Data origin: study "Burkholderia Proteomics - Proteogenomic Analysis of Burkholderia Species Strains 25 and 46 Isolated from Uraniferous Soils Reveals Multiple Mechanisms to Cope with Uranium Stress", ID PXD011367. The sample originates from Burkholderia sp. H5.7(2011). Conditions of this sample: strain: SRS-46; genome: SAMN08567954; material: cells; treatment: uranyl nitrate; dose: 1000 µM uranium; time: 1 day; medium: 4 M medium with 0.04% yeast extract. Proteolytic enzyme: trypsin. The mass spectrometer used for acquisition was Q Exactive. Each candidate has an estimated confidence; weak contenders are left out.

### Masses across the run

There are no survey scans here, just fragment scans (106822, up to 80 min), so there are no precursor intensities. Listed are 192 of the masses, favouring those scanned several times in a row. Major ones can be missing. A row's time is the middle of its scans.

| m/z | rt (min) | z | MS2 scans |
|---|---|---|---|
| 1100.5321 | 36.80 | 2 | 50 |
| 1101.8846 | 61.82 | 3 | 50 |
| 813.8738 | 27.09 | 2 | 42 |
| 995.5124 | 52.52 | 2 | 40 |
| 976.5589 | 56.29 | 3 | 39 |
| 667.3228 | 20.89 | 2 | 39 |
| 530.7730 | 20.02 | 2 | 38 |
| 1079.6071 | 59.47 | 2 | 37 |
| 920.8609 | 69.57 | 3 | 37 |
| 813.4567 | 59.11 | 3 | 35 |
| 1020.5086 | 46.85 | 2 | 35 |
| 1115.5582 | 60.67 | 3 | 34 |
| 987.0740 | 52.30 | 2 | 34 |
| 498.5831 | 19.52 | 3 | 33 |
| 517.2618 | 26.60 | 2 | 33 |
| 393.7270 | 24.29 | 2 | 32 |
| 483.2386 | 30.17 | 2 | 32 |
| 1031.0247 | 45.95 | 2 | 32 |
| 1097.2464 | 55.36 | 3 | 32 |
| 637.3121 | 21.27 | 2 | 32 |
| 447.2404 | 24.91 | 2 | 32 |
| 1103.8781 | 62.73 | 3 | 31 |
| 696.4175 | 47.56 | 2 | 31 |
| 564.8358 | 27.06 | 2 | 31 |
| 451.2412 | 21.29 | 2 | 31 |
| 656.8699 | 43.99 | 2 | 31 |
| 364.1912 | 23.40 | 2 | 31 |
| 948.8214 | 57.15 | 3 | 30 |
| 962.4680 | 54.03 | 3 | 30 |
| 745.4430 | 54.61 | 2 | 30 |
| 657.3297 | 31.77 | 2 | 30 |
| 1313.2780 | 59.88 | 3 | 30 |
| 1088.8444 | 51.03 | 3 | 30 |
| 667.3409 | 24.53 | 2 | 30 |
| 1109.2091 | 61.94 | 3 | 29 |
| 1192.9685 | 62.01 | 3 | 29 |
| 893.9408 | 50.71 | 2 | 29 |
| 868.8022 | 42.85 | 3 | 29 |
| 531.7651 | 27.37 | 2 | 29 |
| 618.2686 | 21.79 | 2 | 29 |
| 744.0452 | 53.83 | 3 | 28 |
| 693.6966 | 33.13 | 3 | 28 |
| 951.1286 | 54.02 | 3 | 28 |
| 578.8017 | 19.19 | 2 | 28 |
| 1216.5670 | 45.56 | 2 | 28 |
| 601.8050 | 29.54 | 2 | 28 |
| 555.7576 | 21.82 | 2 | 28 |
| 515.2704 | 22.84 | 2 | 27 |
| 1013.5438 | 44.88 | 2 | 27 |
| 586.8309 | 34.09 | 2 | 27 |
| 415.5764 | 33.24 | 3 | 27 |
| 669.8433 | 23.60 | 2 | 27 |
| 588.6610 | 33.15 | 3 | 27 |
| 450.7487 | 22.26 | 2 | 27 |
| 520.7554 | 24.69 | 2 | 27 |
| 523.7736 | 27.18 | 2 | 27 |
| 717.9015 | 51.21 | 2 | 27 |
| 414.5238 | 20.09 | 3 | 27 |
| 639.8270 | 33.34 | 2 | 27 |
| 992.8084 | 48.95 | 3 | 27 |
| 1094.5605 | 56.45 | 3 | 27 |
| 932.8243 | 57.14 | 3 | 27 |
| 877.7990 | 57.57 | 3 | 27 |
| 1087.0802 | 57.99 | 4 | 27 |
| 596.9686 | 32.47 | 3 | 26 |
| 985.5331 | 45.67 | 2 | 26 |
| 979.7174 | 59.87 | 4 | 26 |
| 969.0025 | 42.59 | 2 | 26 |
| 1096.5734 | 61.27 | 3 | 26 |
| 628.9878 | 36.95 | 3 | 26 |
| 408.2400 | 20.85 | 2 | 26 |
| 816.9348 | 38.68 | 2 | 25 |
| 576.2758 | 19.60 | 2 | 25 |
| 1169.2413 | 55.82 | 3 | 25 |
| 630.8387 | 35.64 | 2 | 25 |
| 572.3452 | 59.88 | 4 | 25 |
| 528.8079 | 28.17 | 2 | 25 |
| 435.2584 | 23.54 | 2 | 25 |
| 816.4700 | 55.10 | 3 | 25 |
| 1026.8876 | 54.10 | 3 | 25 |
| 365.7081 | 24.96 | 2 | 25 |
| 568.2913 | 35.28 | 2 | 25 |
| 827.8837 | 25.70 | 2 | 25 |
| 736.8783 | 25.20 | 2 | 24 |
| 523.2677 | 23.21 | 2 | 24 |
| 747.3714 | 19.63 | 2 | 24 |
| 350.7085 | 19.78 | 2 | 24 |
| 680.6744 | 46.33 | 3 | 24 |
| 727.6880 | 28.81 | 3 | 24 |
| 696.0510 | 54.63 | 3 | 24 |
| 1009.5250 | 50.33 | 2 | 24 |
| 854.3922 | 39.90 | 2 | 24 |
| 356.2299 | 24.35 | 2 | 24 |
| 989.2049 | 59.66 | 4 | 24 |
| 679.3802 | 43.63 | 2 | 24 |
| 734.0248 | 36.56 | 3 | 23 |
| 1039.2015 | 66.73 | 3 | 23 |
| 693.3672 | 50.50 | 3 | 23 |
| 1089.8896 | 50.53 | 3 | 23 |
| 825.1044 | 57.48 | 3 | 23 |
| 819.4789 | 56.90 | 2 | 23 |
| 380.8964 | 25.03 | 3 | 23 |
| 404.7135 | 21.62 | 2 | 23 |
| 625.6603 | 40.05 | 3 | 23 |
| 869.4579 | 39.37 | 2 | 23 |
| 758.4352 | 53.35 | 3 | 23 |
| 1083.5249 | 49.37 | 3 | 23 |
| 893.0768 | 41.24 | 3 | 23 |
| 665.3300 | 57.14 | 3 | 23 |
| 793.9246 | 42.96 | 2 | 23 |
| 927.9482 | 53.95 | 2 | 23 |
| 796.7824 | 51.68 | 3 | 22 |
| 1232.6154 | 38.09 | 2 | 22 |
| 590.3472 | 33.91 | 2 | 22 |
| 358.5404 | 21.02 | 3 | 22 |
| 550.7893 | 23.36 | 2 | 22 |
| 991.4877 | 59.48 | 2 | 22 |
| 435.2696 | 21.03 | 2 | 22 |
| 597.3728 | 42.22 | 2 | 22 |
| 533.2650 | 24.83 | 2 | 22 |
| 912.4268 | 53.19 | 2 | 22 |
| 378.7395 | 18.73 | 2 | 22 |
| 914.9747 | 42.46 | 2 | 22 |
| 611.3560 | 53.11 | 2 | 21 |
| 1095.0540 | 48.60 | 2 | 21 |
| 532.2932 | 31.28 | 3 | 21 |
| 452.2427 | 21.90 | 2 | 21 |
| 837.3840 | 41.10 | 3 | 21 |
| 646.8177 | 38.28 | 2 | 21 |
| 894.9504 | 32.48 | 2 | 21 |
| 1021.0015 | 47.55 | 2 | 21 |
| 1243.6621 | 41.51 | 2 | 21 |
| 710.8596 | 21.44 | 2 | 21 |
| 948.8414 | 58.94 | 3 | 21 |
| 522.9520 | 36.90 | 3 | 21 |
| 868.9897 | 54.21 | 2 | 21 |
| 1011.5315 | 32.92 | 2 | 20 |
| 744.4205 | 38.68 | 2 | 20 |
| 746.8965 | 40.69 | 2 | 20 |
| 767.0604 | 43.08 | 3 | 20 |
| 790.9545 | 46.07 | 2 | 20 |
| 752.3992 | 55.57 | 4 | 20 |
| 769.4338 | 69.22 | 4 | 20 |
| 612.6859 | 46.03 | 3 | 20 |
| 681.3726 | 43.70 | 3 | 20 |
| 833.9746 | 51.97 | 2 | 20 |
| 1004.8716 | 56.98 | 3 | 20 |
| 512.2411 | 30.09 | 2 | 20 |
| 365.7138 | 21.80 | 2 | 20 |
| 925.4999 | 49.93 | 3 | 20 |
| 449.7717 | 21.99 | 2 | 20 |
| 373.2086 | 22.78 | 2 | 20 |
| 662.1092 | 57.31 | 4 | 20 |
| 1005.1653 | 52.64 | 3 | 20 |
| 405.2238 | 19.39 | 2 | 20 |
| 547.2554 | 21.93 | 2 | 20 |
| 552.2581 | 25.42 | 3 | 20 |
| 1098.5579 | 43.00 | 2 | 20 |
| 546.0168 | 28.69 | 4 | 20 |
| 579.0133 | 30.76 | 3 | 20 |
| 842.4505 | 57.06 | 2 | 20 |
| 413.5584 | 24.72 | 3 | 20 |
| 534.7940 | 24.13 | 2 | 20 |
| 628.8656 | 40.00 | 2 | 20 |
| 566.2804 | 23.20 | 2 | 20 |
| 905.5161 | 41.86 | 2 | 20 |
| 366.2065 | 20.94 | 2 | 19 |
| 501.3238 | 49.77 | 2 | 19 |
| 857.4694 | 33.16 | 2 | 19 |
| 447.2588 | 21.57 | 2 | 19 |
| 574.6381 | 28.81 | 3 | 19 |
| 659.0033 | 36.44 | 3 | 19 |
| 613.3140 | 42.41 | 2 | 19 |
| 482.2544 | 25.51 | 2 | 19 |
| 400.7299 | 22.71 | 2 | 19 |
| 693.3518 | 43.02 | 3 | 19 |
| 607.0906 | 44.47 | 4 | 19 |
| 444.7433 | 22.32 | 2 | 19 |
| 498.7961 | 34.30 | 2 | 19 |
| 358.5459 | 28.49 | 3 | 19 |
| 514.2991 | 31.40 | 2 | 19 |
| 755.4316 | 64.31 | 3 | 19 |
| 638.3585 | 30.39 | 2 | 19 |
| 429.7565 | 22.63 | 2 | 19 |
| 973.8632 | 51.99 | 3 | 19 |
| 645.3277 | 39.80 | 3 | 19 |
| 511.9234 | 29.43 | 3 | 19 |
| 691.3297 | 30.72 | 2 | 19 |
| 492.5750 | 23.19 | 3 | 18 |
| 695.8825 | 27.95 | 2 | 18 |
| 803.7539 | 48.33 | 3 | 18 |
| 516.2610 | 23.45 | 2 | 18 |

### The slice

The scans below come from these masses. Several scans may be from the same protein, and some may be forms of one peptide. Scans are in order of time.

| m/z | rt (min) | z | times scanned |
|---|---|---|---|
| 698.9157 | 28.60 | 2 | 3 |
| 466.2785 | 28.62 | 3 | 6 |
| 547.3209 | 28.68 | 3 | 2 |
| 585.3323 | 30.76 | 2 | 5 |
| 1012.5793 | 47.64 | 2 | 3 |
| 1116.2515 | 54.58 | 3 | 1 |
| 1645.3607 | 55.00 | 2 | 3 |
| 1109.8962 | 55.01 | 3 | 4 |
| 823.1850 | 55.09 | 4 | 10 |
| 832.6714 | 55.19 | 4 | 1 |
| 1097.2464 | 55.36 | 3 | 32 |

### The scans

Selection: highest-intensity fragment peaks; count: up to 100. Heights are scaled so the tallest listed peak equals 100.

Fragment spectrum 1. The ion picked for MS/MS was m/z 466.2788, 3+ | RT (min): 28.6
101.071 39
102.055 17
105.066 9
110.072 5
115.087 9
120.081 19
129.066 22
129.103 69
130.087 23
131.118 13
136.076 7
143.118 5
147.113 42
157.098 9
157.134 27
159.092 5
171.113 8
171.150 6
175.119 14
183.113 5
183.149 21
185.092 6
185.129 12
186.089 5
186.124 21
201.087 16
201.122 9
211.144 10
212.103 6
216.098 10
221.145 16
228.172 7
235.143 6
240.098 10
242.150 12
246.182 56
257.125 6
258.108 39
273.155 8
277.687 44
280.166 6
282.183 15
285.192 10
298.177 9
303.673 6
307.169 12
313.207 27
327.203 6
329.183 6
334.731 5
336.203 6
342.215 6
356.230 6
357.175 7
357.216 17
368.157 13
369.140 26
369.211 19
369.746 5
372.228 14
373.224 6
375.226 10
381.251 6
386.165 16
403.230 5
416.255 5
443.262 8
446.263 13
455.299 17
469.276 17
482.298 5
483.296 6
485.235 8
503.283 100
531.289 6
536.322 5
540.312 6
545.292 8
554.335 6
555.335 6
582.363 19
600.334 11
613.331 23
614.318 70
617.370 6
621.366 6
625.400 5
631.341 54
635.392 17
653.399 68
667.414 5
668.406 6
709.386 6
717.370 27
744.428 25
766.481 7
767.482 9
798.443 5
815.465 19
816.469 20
Hits:
1. VGKSPIALQGAEVK | secure
Protein: Large ribosomal subunit protein uL6 (rplF, A0A102WYP2, Burkholderia ubonensis)
Fragment annotation: imm. Q 101.07; imm. E 102.06; internal-GA 129.07; a2 129.10; y1-NH3 130.09; y1 147.11; b2 157.10; internal-IA-CO 157.13; internal-PI-CO 183.15; internal-SP 185.09; internal-IA 185.13; internal-QG 186.09; internal-GK 186.12; internal-AE 201.09; internal-PI 211.14; y2-H2O 228.17; b5++ 235.14; internal-GAE-H2O 240.10; internal-LQ 242.15; y2 246.18; internal-QGA 257.13; internal-GAE 258.11; internal-GKS 273.16; internal-SPI-H2O 280.17; internal-PIA 282.18; b3 285.19; internal-SPI 298.18; y6-H2O++ 307.17; b7++ 327.20; internal-GAEV 357.18; y3-H2O 357.22; internal-SPIA 369.21; b4 372.23; y3 375.23; internal-QGAE 386.17; y4 446.26; b5 469.28; y5 503.28; b6 582.36; y6-H2O 613.33; y6-NH3 614.32; a7 625.40; y6 631.34; b7-H2O 635.39; b7 653.40; y7 744.43; b8 766.48; y8-NH3 798.44; y8 815.47; y8 isotope 816.47

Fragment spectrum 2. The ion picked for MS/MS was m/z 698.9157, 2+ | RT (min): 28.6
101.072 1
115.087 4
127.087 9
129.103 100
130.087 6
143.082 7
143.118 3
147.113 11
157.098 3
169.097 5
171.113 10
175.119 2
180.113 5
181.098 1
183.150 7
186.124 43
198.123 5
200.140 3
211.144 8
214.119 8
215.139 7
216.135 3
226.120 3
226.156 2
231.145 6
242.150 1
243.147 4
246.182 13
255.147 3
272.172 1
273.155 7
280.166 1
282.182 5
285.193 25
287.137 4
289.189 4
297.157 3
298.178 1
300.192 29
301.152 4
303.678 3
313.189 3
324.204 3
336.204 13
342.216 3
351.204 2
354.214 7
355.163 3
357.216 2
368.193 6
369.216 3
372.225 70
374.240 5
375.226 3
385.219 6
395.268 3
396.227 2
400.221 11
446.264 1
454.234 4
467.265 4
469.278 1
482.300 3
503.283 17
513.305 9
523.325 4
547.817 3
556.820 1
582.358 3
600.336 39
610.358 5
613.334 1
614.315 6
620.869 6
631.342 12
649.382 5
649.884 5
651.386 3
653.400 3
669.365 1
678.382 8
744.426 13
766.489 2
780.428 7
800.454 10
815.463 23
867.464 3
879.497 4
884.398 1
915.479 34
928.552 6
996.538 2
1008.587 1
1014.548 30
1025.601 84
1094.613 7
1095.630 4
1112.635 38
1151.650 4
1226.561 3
Same neutral mass as scan 1, in a different charge state and at about the same time. Shared peaks include scan 1's y1, y2, y3, y4, y5, y6, y7 and y8.
Hits:
1. VGKSPIALQGAEVK | secure
Protein: Large ribosomal subunit protein uL6 (rplF, A0A102WYP2, Burkholderia ubonensis)
Fragment annotation: imm. Q 101.07; a2 129.10; y1-NH3 130.09; y1 147.11; b2 157.10; internal-PI-CO 183.15; internal-GK 186.12; internal-KS-H2O 198.12; internal-PI 211.14; internal-KS 216.14; internal-LQ 242.15; y2 246.18; internal-GKS-H2O 255.15; internal-GKS 273.16; internal-SPI-H2O 280.17; internal-PIA 282.18; b3 285.19; internal-SPI 298.18; internal-KSP 313.19; b4-H2O 354.21; y3-H2O 357.22; internal-SPIA 369.22; b4 372.23; y3 375.23; internal-PIAL 395.27; y4 446.26; b5 469.28; y5 503.28; y10++ 513.31; internal-PIALQ 523.33; y11-H2O++ 547.82; y11++ 556.82; b6 582.36; y6-H2O 613.33; y6-NH3 614.32; y12++ 620.87; y6 631.34; y13++ 649.38; y13++ isotope 649.88; b7 653.40; y7 744.43; b8 766.49; y8 815.46; y9 928.55; y10 1025.60; y11 1112.64; b12 1151.65

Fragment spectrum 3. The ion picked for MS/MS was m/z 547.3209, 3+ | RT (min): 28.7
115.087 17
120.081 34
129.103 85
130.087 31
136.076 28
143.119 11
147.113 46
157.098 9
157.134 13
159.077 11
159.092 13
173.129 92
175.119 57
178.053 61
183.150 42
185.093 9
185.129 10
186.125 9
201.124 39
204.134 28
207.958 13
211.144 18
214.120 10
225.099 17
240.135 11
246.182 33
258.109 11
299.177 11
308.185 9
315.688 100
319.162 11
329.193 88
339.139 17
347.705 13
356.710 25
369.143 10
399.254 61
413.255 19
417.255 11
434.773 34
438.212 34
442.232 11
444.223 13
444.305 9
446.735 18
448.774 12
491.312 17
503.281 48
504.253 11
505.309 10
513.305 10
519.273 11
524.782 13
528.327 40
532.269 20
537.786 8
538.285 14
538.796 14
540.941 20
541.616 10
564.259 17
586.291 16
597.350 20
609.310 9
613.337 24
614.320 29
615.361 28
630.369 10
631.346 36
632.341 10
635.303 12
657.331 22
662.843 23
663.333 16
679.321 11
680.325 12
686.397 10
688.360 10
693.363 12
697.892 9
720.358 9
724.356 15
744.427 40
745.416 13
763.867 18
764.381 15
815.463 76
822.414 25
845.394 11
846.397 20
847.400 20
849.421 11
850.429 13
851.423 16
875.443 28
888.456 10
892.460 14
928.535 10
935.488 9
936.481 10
Relative to scan 2, the neutral mass is about 243.12 Da heavier. Shared peaks include scan 2's y1, y2, y5, y6, y7, y8, y9 and y10++. Shifted by that mass: that scan's b3 to 528.33 (b5 here), b4 to 615.36 (b6 here).
Hits:
1. SRVGKSPIALQGAEVK | secure
Protein: Large ribosomal subunit protein uL6 (rplF, A0A102WYP2, Burkholderia ubonensis)
Fragment annotation: y1-H2O 129.10; y1-NH3 130.09; y1 147.11; y2 246.18; internal-GAE 258.11; b6-H2O++ 299.18; b6++ 308.19; b7-H2O++ 347.71; b7++ 356.71; b8++ 413.26; b9++ 448.77; y5 503.28; b10++ 505.31; y10++ 513.31; b5 528.33; b6-H2O 597.35; y6-H2O 613.34; y6-NH3 614.32; b6 615.36; y6 631.35; b14++ 697.89; y7 744.43; y8 815.46; y9 928.54

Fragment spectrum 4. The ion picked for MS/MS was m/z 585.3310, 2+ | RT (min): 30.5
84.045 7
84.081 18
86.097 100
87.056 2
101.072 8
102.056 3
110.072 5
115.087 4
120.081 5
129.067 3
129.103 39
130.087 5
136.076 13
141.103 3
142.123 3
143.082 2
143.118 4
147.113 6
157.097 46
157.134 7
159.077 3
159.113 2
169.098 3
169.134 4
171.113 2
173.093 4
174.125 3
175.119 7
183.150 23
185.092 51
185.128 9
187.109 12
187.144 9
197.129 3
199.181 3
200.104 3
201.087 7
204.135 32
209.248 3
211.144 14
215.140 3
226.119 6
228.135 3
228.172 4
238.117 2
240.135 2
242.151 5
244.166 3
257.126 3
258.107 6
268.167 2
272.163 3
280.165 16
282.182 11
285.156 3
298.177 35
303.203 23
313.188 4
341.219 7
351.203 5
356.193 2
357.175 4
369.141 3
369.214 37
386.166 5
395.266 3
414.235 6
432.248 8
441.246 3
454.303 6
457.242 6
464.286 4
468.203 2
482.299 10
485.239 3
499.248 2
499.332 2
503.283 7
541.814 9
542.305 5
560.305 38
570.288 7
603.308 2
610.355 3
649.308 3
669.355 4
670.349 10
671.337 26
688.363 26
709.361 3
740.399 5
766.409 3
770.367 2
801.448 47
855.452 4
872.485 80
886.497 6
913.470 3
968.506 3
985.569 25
Hits:
1. SPIALQGAE[+57.0215]VK | uncertain
2. SPIALQGAEVK[+57.0215] | outside chance
Same sequence; the site is what is uncertain.
Protein: Large ribosomal subunit protein uL6 (rplF, A0A102WYP2, Burkholderia ubonensis), if the peptide is right
Fragment annotation for the leading candidate: imm. Q-NH3 84.05; imm. K-NH3 84.08; imm. L/I 86.10; imm. Q 101.07; internal-GA 129.07; y1-H2O 129.10; y1-NH3 130.09; y1 147.11; a2 157.10; internal-IA-CO 157.13; internal-PI-CO 183.15; b2 185.09; internal-IA 185.13; internal-PI 211.14; y2-H2O 228.17; internal-LQ 242.15; internal-QGA 257.13; internal-AE[+57.0215] 258.11; b3-H2O 280.17; internal-PIA 282.18; b3 298.18; internal-ALQ 313.19; a4 341.22; b4-H2O 351.20; internal-AE[+57.0215]V 357.18; b4 369.21; internal-PIAL 395.27; y3-H2O 414.24; y3 432.25; a5 454.30; b5-H2O 464.29; b5 482.30; y4 503.28; y10++ 541.81; y5 560.31; b6 610.36; y6-H2O 670.35; y6-NH3 671.34; y6 688.36; y7 801.45; y8-NH3 855.45; y8 872.49; y9 985.57

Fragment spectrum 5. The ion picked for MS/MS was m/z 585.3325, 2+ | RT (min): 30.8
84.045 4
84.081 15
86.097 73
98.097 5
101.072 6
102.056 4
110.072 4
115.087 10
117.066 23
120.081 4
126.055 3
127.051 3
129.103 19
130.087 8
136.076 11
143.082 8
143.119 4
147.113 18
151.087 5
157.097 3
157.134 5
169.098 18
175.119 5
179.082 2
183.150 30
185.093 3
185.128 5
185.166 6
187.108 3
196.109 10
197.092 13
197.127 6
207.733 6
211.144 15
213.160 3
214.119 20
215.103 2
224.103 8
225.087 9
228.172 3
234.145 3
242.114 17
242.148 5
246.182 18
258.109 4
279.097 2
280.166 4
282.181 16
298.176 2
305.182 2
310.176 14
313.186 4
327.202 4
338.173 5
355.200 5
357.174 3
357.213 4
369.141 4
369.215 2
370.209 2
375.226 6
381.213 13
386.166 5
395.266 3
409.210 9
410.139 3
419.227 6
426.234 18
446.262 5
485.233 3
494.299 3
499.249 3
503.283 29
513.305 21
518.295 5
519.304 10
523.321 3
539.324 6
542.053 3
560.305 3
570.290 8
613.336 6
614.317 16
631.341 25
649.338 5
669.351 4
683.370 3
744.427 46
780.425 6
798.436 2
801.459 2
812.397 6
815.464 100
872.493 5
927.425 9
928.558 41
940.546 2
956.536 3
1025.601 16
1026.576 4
Against scan 1, the neutral mass is about 227.16 Da lighter. The peaks in common include scan 1's y1, y2, y3, y4, y5, y6, y7 and y8. Moved by the same mass: that scan's b5 to 242.11 (b2 here), b6 to 355.20 (b3 here), b7 to 426.23 (b4 here), b8 to 539.32 (b5 here).
Hits:
1. [+57.0215]-SPIALQGAEVK | favoured
Protein: Large ribosomal subunit protein uL6 (rplF, A0A102WYP2, Burkholderia ubonensis), if the peptide is right
Fragment annotation: imm. E-H2O 84.05; imm. K-NH3 84.08; imm. L/I 86.10; imm. Q 101.07; imm. E 102.06; a1 117.07; y1-H2O 129.10; y1-NH3 130.09; y1 147.11; internal-IA-CO 157.13; internal-PI-CO 183.15; internal-IA 185.13; internal-PI 211.14; a2 214.12; b2-H2O 224.10; y2-H2O 228.17; b2 242.11; internal-LQ 242.15; y2 246.18; internal-GAE 258.11; internal-PIA 282.18; internal-ALQ 313.19; a3 327.20; b3 355.20; y3-H2O 357.21; internal-ALQG 370.21; y3 375.23; internal-QGAE 386.17; internal-PIAL 395.27; b4 426.23; y4 446.26; y5 503.28; y10++ 513.31; internal-PIALQ 523.32; b5 539.32; y6-H2O 613.34; y6-NH3 614.32; y6 631.34; y7 744.43; y8-NH3 798.44; y8 815.46; y10 1025.60

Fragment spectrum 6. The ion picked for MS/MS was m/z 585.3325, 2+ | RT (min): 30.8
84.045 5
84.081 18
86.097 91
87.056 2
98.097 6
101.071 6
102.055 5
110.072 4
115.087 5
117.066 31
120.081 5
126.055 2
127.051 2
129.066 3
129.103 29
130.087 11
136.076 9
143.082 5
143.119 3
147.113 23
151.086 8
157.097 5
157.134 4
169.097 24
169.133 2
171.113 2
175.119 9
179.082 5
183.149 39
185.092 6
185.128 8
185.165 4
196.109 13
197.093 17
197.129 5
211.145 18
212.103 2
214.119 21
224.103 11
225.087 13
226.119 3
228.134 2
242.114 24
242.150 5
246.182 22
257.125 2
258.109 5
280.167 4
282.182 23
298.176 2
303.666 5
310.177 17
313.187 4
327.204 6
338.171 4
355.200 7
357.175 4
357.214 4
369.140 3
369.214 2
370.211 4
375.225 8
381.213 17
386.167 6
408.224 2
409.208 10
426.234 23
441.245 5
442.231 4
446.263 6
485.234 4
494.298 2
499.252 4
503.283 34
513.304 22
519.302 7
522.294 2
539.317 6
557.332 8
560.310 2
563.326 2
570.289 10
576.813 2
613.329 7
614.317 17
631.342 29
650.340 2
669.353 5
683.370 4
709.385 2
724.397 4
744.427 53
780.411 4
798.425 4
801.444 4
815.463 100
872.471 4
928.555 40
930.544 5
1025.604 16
Compared with scan 1, the neutral mass is about 227.16 Da lighter. Recurring here: scan 1's y1, y2, y3, y4, y5, y6, y7 and y8. Shifted by that mass: scan 1's b5 to 242.11 (b2 here), b6 to 355.20 (b3 here), b7 to 426.23 (b4 here), b8 to 539.32 (b5 here).
Hits:
1. [+57.0215]-SPIALQGAEVK | uncertain
Protein: Large ribosomal subunit protein uL6 (rplF, A0A102WYP2, Burkholderia ubonensis), if the peptide is right
Fragment annotation: imm. E-H2O 84.05; imm. K-NH3 84.08; imm. L/I 86.10; imm. Q 101.07; imm. E 102.06; a1 117.07; internal-GA 129.07; y1-H2O 129.10; y1-NH3 130.09; y1 147.11; internal-IA-CO 157.13; internal-PI-CO 183.15; internal-IA 185.13; internal-PI 211.15; a2 214.12; b2-H2O 224.10; b2 242.11; internal-LQ 242.15; y2 246.18; internal-QGA 257.13; internal-GAE 258.11; internal-PIA 282.18; internal-ALQ 313.19; a3 327.20; b3 355.20; internal-GAEV 357.18; y3-H2O 357.21; internal-ALQG 370.21; y3 375.23; internal-QGAE 386.17; b4-H2O 408.22; b4 426.23; y4 446.26; y5 503.28; y10++ 513.30; b5 539.32; precursor-NH3++ 576.81; y6-H2O 613.33; y6-NH3 614.32; y6 631.34; b7 724.40; y7 744.43; y8 815.46; y9 928.56; y10 1025.60

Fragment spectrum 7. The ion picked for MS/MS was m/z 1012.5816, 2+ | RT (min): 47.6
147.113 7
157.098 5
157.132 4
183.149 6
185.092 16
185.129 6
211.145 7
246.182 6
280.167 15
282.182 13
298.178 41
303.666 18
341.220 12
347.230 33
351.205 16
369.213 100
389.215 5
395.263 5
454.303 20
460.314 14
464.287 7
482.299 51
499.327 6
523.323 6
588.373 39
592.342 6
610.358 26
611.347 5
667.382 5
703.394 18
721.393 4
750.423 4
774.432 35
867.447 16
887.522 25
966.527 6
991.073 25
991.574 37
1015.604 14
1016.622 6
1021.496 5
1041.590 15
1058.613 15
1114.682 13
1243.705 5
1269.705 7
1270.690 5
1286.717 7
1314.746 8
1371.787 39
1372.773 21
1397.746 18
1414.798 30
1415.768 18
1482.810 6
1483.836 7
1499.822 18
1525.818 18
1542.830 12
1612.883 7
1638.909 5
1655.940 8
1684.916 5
Hits:
1. SPIALQGAEVK[+43.0058]LADGAITVK | probable
Protein: Large ribosomal subunit protein uL6 (rplF, A0A102WYP2, Burkholderia ubonensis)
Fragment annotation: y1 147.11; a2 157.10; internal-IA-CO 157.13; internal-PI-CO 183.15; b2 185.09; internal-IA 185.13; internal-PI 211.15; y2 246.18; b3-H2O 280.17; internal-PIA 282.18; b3 298.18; a4 341.22; y3 347.23; b4-H2O 351.21; b4 369.21; internal-PIAL 395.26; a5 454.30; y4 460.31; b5-H2O 464.29; b5 482.30; internal-PIALQ 523.32; y6 588.37; b6-H2O 592.34; b6 610.36; b7 667.38; y7 703.39; b8-NH3 721.39; y8 774.43; b9 867.45; y9 887.52; b10 966.53; y10-NH3 1041.59; y10 1058.61; y12-NH3 1269.71; y12 1286.72; y14-NH3 1397.75; y14 1414.80; y15-NH3 1525.82; y15 1542.83; y16-NH3 1638.91; y16 1655.94

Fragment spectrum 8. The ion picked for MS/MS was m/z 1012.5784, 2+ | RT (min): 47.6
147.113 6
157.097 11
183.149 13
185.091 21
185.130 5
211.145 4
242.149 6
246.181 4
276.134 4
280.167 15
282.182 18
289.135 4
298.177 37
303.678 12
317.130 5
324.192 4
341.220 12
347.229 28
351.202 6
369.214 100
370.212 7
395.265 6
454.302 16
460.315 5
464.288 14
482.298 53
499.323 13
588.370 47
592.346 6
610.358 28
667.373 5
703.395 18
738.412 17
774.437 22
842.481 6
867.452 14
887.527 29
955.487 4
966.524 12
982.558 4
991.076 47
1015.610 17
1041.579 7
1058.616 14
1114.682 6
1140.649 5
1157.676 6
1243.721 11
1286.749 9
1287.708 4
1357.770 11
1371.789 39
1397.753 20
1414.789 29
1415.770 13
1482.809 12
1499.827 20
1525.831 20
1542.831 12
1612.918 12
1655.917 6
The same precursor as scan 7 and at about the same time. Shared peaks include scan 7's y6, y7, y8, y9, y10, y14, y15 and y16.
Hits:
1. SPIALQGAEVK[+43.0058]LADGAITVK | probable
Protein: Large ribosomal subunit protein uL6 (rplF, A0A102WYP2, Burkholderia ubonensis)
Fragment annotation: y1 147.11; a2 157.10; internal-PI-CO 183.15; b2 185.09; internal-IA 185.13; internal-PI 211.15; internal-LQ 242.15; y2 246.18; b3-H2O 280.17; internal-PIA 282.18; b3 298.18; a4 341.22; y3 347.23; b4-H2O 351.20; b4 369.21; internal-PIAL 395.27; a5 454.30; y4 460.32; b5-H2O 464.29; b5 482.30; y6 588.37; b6-H2O 592.35; b6 610.36; b7 667.37; y7 703.40; b8 738.41; y8 774.44; b9 867.45; y9 887.53; b10 966.52; y10-NH3 1041.58; y10 1058.62; y11-NH3 1140.65; y11 1157.68; y12 1286.75; y13 1357.77; y14-NH3 1397.75; y14 1414.79; y15-NH3 1525.83; y15 1542.83; y16 1655.92

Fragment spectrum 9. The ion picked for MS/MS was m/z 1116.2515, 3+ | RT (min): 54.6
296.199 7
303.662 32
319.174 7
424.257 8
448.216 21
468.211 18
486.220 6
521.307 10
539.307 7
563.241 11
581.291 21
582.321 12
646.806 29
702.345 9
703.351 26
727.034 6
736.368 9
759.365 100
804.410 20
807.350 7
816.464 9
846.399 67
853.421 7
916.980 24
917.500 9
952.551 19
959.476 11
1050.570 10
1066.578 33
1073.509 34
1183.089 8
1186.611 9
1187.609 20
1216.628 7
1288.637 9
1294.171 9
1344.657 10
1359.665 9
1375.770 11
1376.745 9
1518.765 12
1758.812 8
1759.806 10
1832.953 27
Hits:
1. GPLGTITQAINPLVNVANNDGTLNLSPVDE[+57.0215]SR | outside chance
Protein: a variant or close relative of Large ribosomal subunit protein uL6 (rplF, A0A102WYP2, Burkholderia ubonensis), if the peptide is right
Fragment annotation: internal-NPLV 424.26; y3 448.22; b6-H2O 521.31; y4 563.24; y6 759.37; y7 846.40; b10 952.55; y8 959.48; b11 1066.58; y9 1073.51; y10 1186.61; y12 1344.66; b14 1375.77; y16 1758.81; y16 isotope 1759.81

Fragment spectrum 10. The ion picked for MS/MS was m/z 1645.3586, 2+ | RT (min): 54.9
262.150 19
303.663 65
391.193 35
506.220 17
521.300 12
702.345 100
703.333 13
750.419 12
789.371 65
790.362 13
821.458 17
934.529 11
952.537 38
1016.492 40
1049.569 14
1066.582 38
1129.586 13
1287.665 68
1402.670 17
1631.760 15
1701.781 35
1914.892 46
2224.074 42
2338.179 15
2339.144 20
Hits:
1. GPLGTITQAINPLVNVANNDGTLNLSPVDESR | probable
Protein: a variant or close relative of Large ribosomal subunit protein uL6 (rplF, A0A102WYP2, Burkholderia ubonensis)
Fragment annotation: y2 262.15; y3 391.19; y4 506.22; b6-H2O 521.30; y6 702.35; b8-H2O 750.42; y7 789.37; b9-H2O 821.46; b10-H2O 934.53; b10 952.54; y9 1016.49; b11-NH3 1049.57; b11 1066.58; y10 1129.59; y12 1287.67; y13 1402.67; y16 1701.78; y18 1914.89; y22 2338.18

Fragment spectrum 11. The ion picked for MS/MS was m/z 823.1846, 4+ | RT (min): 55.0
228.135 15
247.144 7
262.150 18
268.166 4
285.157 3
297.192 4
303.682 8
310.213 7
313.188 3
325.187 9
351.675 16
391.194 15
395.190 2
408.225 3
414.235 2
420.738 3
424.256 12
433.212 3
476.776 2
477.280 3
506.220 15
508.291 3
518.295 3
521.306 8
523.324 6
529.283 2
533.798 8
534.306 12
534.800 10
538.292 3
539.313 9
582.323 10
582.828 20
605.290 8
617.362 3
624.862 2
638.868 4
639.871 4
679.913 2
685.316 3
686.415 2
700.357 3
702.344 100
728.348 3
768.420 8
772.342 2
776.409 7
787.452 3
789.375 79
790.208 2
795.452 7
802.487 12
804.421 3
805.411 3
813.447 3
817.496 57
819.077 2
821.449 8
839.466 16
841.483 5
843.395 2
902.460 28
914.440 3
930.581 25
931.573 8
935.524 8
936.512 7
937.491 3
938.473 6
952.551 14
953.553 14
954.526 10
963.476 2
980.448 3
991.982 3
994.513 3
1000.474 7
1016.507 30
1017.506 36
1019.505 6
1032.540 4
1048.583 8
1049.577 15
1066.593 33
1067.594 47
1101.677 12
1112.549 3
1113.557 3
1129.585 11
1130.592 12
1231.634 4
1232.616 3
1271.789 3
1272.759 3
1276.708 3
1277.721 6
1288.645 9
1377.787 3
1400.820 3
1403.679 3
Same neutral mass as scan 10, in a different charge state and at about the same time. The peaks in common include scan 10's b11, y2, y3, y4, y6, y7, y9 and y10.
Hits:
1. GPLGTITQAINPLVNVANNDGTLNLSPVDESR | secure
Protein: a variant or close relative of Large ribosomal subunit protein uL6 (rplF, A0A102WYP2, Burkholderia ubonensis)
Fragment annotation: internal-IN 228.14; y2 262.15; b3 268.17; internal-NVA 285.16; a4 297.19; internal-PLV 310.21; internal-QAI 313.19; b4 325.19; y6++ 351.68; y3 391.19; y7++ 395.19; b5-H2O 408.23; internal-ITQA 414.24; internal-NPLV 424.26; y4 506.22; b6-H2O 521.31; internal-PLVNV 523.32; b6 539.31; y5 605.29; y6-NH3 685.32; y6 702.34; b8 768.42; y7-NH3 772.34; y7 789.38; b9-H2O 821.45; b9 839.47; y8 902.46; b10-NH3 935.52; b10 952.55; b10 isotope 953.55; y9 1016.51; y9 isotope 1017.51; b11-H2O 1048.58; b11-NH3 1049.58; b11 1066.59; y21++ 1112.55; y10 1129.59; y10 isotope 1130.59

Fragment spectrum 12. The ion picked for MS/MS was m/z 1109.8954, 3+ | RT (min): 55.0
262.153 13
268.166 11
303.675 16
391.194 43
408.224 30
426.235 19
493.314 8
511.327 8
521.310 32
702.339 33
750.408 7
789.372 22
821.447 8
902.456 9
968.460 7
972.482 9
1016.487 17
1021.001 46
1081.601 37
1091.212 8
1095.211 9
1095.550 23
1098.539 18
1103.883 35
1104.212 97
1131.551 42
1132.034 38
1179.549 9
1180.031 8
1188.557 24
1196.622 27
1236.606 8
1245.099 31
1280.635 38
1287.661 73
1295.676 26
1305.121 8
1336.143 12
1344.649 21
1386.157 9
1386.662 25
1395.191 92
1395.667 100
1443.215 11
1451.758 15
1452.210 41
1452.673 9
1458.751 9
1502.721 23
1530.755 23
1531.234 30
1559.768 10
Hits:
1. GPLGTITQAINPLVNVANNDGTLNLSPVDESR with a potassium ion in place of a proton (+37.956 Da); the site is not settled | uncertain
Protein: a variant or close relative of Large ribosomal subunit protein uL6 (rplF, A0A102WYP2, Burkholderia ubonensis), if the peptide is right
Fragment annotation: y2 262.15; b3 268.17; y3 391.19; b5-H2O 408.22; b5 426.24; b6-H2O 521.31; y6 702.34; b8-H2O 750.41; y7 789.37; b9-H2O 821.45; y8 902.46; y9 1016.49; precursor-H2O+++ 1103.88; precursor-NH3+++ 1104.21; y21++ 1131.55; y22-H2O++ 1179.55; y22-NH3++ 1180.03; y22++ 1188.56; y23-NH3++ 1236.61; y23++ 1245.10; y24++ 1280.64; y12 1287.66; y25-NH3++ 1336.14; y25++ 1344.65; y26-H2O++ 1386.16; y26-NH3++ 1386.66; y26++ 1395.19; y27-NH3++ 1443.22; y29++ 1530.76

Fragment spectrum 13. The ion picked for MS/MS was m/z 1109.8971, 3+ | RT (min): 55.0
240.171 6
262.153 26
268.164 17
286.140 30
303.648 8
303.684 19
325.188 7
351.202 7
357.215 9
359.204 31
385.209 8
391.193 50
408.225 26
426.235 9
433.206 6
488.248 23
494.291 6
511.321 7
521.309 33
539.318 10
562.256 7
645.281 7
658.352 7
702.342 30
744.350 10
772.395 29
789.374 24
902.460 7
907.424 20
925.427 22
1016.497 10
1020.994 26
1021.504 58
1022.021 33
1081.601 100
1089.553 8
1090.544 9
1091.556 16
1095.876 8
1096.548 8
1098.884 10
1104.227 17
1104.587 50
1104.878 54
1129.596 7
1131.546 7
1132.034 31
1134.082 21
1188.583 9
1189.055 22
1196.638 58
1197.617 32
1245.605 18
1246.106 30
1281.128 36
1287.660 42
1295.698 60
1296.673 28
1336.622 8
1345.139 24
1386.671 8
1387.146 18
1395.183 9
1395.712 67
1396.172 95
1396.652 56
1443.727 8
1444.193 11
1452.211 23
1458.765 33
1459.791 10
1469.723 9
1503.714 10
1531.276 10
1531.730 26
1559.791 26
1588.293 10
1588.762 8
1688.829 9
Hits:
1. GPLGTITQAINPLVNVANNDGTLNLSPVDESR and a potassium ion in place of a proton (+37.956 Da), position not fixed by the fragments | uncertain
Protein: a variant or close relative of Large ribosomal subunit protein uL6 (rplF, A0A102WYP2, Burkholderia ubonensis), if the peptide is right
Fragment annotation: a3 240.17; y2 262.15; b3 268.16; b4 325.19; y3 391.19; b5-H2O 408.23; b5 426.24; a6 511.32; b6-H2O 521.31; b6 539.32; y6 702.34; y7 789.37; y8 902.46; y9 1016.50; precursor-NH3+++ 1104.23; y10 1129.60; y21++ 1131.55; y22++ 1188.58; y12 1287.66; y26-NH3++ 1386.67; y26++ 1395.18

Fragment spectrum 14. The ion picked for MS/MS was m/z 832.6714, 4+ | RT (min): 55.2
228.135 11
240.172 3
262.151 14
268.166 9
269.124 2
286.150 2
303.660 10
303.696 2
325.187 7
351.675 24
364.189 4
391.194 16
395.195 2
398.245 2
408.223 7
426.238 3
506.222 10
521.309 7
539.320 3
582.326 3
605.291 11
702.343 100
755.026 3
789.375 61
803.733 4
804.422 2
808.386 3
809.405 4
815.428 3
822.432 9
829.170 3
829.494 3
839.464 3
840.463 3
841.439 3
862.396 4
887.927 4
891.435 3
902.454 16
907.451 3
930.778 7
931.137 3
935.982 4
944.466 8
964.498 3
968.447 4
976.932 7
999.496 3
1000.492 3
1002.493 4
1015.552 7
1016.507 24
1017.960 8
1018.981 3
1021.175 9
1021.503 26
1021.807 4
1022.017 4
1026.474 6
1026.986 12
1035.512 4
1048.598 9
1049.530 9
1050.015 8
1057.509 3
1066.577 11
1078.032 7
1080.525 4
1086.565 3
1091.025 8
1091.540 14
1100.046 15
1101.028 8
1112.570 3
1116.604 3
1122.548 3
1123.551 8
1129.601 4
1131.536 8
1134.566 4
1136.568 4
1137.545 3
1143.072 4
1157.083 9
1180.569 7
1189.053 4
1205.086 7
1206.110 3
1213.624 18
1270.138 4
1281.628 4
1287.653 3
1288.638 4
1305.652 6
Compared with scan 11, the neutral mass is about 37.95 Da heavier. Shared peaks include scan 11's y5, y6, y6++, y7, y7++, y8, y9 and y10. Shifted by that mass, divided by the ion's charge: that scan's y21++ to 1131.54.
Hits:
1. GPLGTITQAINPLVNVANNDGTLNLSPVDESR + a potassium ion in place of a proton (+37.956 Da) (site open) | probable
Protein: a variant or close relative of Large ribosomal subunit protein uL6 (rplF, A0A102WYP2, Burkholderia ubonensis)
Fragment annotation: internal-IN 228.14; a3 240.17; y2 262.15; b3 268.17; b4 325.19; y6++ 351.68; y3 391.19; y7++ 395.20; b5-H2O 408.22; b5 426.24; y4 506.22; b6-H2O 521.31; b6 539.32; y5 605.29; y6 702.34; y7 789.38; b9-NH3 822.43; b9 839.46; b9 isotope 840.46; y8 902.45; y18++ 976.93; y9 1016.51; y19-NH3++ 1017.96; y19++ 1026.47; b11 1066.58; y10-NH3 1112.57; y21-H2O++ 1122.55; y10 1129.60; y21++ 1131.54; y11-NH3 1213.62; y12 1287.65

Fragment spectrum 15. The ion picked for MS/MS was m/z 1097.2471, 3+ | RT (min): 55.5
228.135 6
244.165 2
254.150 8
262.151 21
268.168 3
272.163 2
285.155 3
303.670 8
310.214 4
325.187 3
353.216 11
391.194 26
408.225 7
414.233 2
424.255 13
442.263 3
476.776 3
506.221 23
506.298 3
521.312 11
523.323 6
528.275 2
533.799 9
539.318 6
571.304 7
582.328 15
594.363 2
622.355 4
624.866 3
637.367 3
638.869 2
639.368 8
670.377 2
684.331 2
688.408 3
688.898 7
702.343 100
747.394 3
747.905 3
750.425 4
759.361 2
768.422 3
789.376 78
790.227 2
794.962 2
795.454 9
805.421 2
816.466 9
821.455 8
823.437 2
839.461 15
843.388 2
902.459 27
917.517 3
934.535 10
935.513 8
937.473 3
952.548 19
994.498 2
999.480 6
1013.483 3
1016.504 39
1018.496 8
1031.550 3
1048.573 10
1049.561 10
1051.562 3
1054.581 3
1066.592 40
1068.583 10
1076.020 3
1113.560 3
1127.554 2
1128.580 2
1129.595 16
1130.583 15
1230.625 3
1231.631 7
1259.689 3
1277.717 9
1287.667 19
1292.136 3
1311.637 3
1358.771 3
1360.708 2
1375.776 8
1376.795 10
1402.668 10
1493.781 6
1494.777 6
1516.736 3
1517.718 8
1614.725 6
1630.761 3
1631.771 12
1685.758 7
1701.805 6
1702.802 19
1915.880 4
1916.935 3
Same neutral mass as scan 11, in a different charge state and at about the same time. Shared peaks include scan 11's y2, y3, y4, y6, y7, y8, y9 and y10.
Hits:
1. GPLGTITQAINPLVNVANNDGTLNLSPVDESR | secure
Protein: a variant or close relative of Large ribosomal subunit protein uL6 (rplF, A0A102WYP2, Burkholderia ubonensis)
Fragment annotation: internal-IN 228.14; internal-LGT-H2O 254.15; y2 262.15; b3 268.17; internal-LGT 272.16; internal-NVA 285.16; internal-PLV 310.21; b4 325.19; y3 391.19; b5-H2O 408.23; internal-ITQA 414.23; internal-NPLV 424.26; internal-TLNL 442.26; y4 506.22; b6-H2O 521.31; internal-PLVNV 523.32; b6 539.32; internal-PLVNVA 594.36; b7-H2O 622.36; y6-H2O 684.33; y6 702.34; b8-H2O 750.43; b8 768.42; y7 789.38; b9-H2O 821.46; b9 839.46; y8 902.46; b10-H2O 934.54; b10-NH3 935.51; b10 952.55; y9-NH3 999.48; y9 1016.50; b11-H2O 1048.57; b11-NH3 1049.56; b11 1066.59; y10 1129.60; y11 1230.63; b13-NH3 1259.69; y12 1287.67; b14-NH3 1358.77; y13 1402.67; y14 1516.74; y15 1630.76; y16 1701.81

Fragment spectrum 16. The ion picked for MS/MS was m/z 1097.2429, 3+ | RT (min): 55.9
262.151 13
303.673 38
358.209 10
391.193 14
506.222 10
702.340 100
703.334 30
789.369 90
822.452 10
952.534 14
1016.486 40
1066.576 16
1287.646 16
Same neutral mass as scan 11, in a different charge state. Recurring here: that scan's b10, b11, y2, y3, y4, y6, y7 and y9.
Hits:
1. GPLGTITQAINPLVNVANNDGTLNLSPVDESR | probable
Protein: a variant or close relative of Large ribosomal subunit protein uL6 (rplF, A0A102WYP2, Burkholderia ubonensis)
Fragment annotation: y2 262.15; y3 391.19; y4 506.22; y6 702.34; y7 789.37; b9-NH3 822.45; b10 952.53; y9 1016.49; b11 1066.58; y12 1287.65

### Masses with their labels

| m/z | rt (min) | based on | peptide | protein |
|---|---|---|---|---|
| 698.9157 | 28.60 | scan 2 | VGKSPIALQGAEVK | rplF |
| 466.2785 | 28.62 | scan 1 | VGKSPIALQGAEVK | rplF |
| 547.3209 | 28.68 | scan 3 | SRVGKSPIALQGAEVK | rplF |
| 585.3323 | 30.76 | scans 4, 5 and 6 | [+57.0215]-SPIALQGAEVK (uncertain) | rplF, if the peptide is right |
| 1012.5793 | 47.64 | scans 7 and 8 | SPIALQGAEVK[+43.0058]LADGAITVK | rplF |
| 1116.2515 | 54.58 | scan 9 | GPLGTITQAINPLVNVANNDGTLNLSPVDE[+57.0215]SR (only a guess) | a variant or close relative of rplF, if the peptide is right |
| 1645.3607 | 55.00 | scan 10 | GPLGTITQAINPLVNVANNDGTLNLSPVDESR | a variant or close relative of rplF |
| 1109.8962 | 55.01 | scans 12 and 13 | GPLGTITQAINPLVNVANNDGTLNLSPVDESR with a potassium ion in place of a proton (+37.956 Da); the site is not settled (only a guess) | a variant or close relative of rplF, if the peptide is right |
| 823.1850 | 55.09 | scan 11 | GPLGTITQAINPLVNVANNDGTLNLSPVDESR | a variant or close relative of rplF |
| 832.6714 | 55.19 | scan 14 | GPLGTITQAINPLVNVANNDGTLNLSPVDESR with a potassium ion in place of a proton (+37.956 Da); the site is not settled | a variant or close relative of rplF |
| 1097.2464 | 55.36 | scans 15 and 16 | GPLGTITQAINPLVNVANNDGTLNLSPVDESR | a variant or close relative of rplF |

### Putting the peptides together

- Scans 1, 2, 3, 7, 8, 10, 11, 14, 15 and 16: 4 peptides of Large ribosomal subunit protein uL6 (rplF, A0A102WYP2, Burkholderia ubonensis) or of its close relatives. Scans 4, 5, 6, 9, 12 and 13 may belong here too.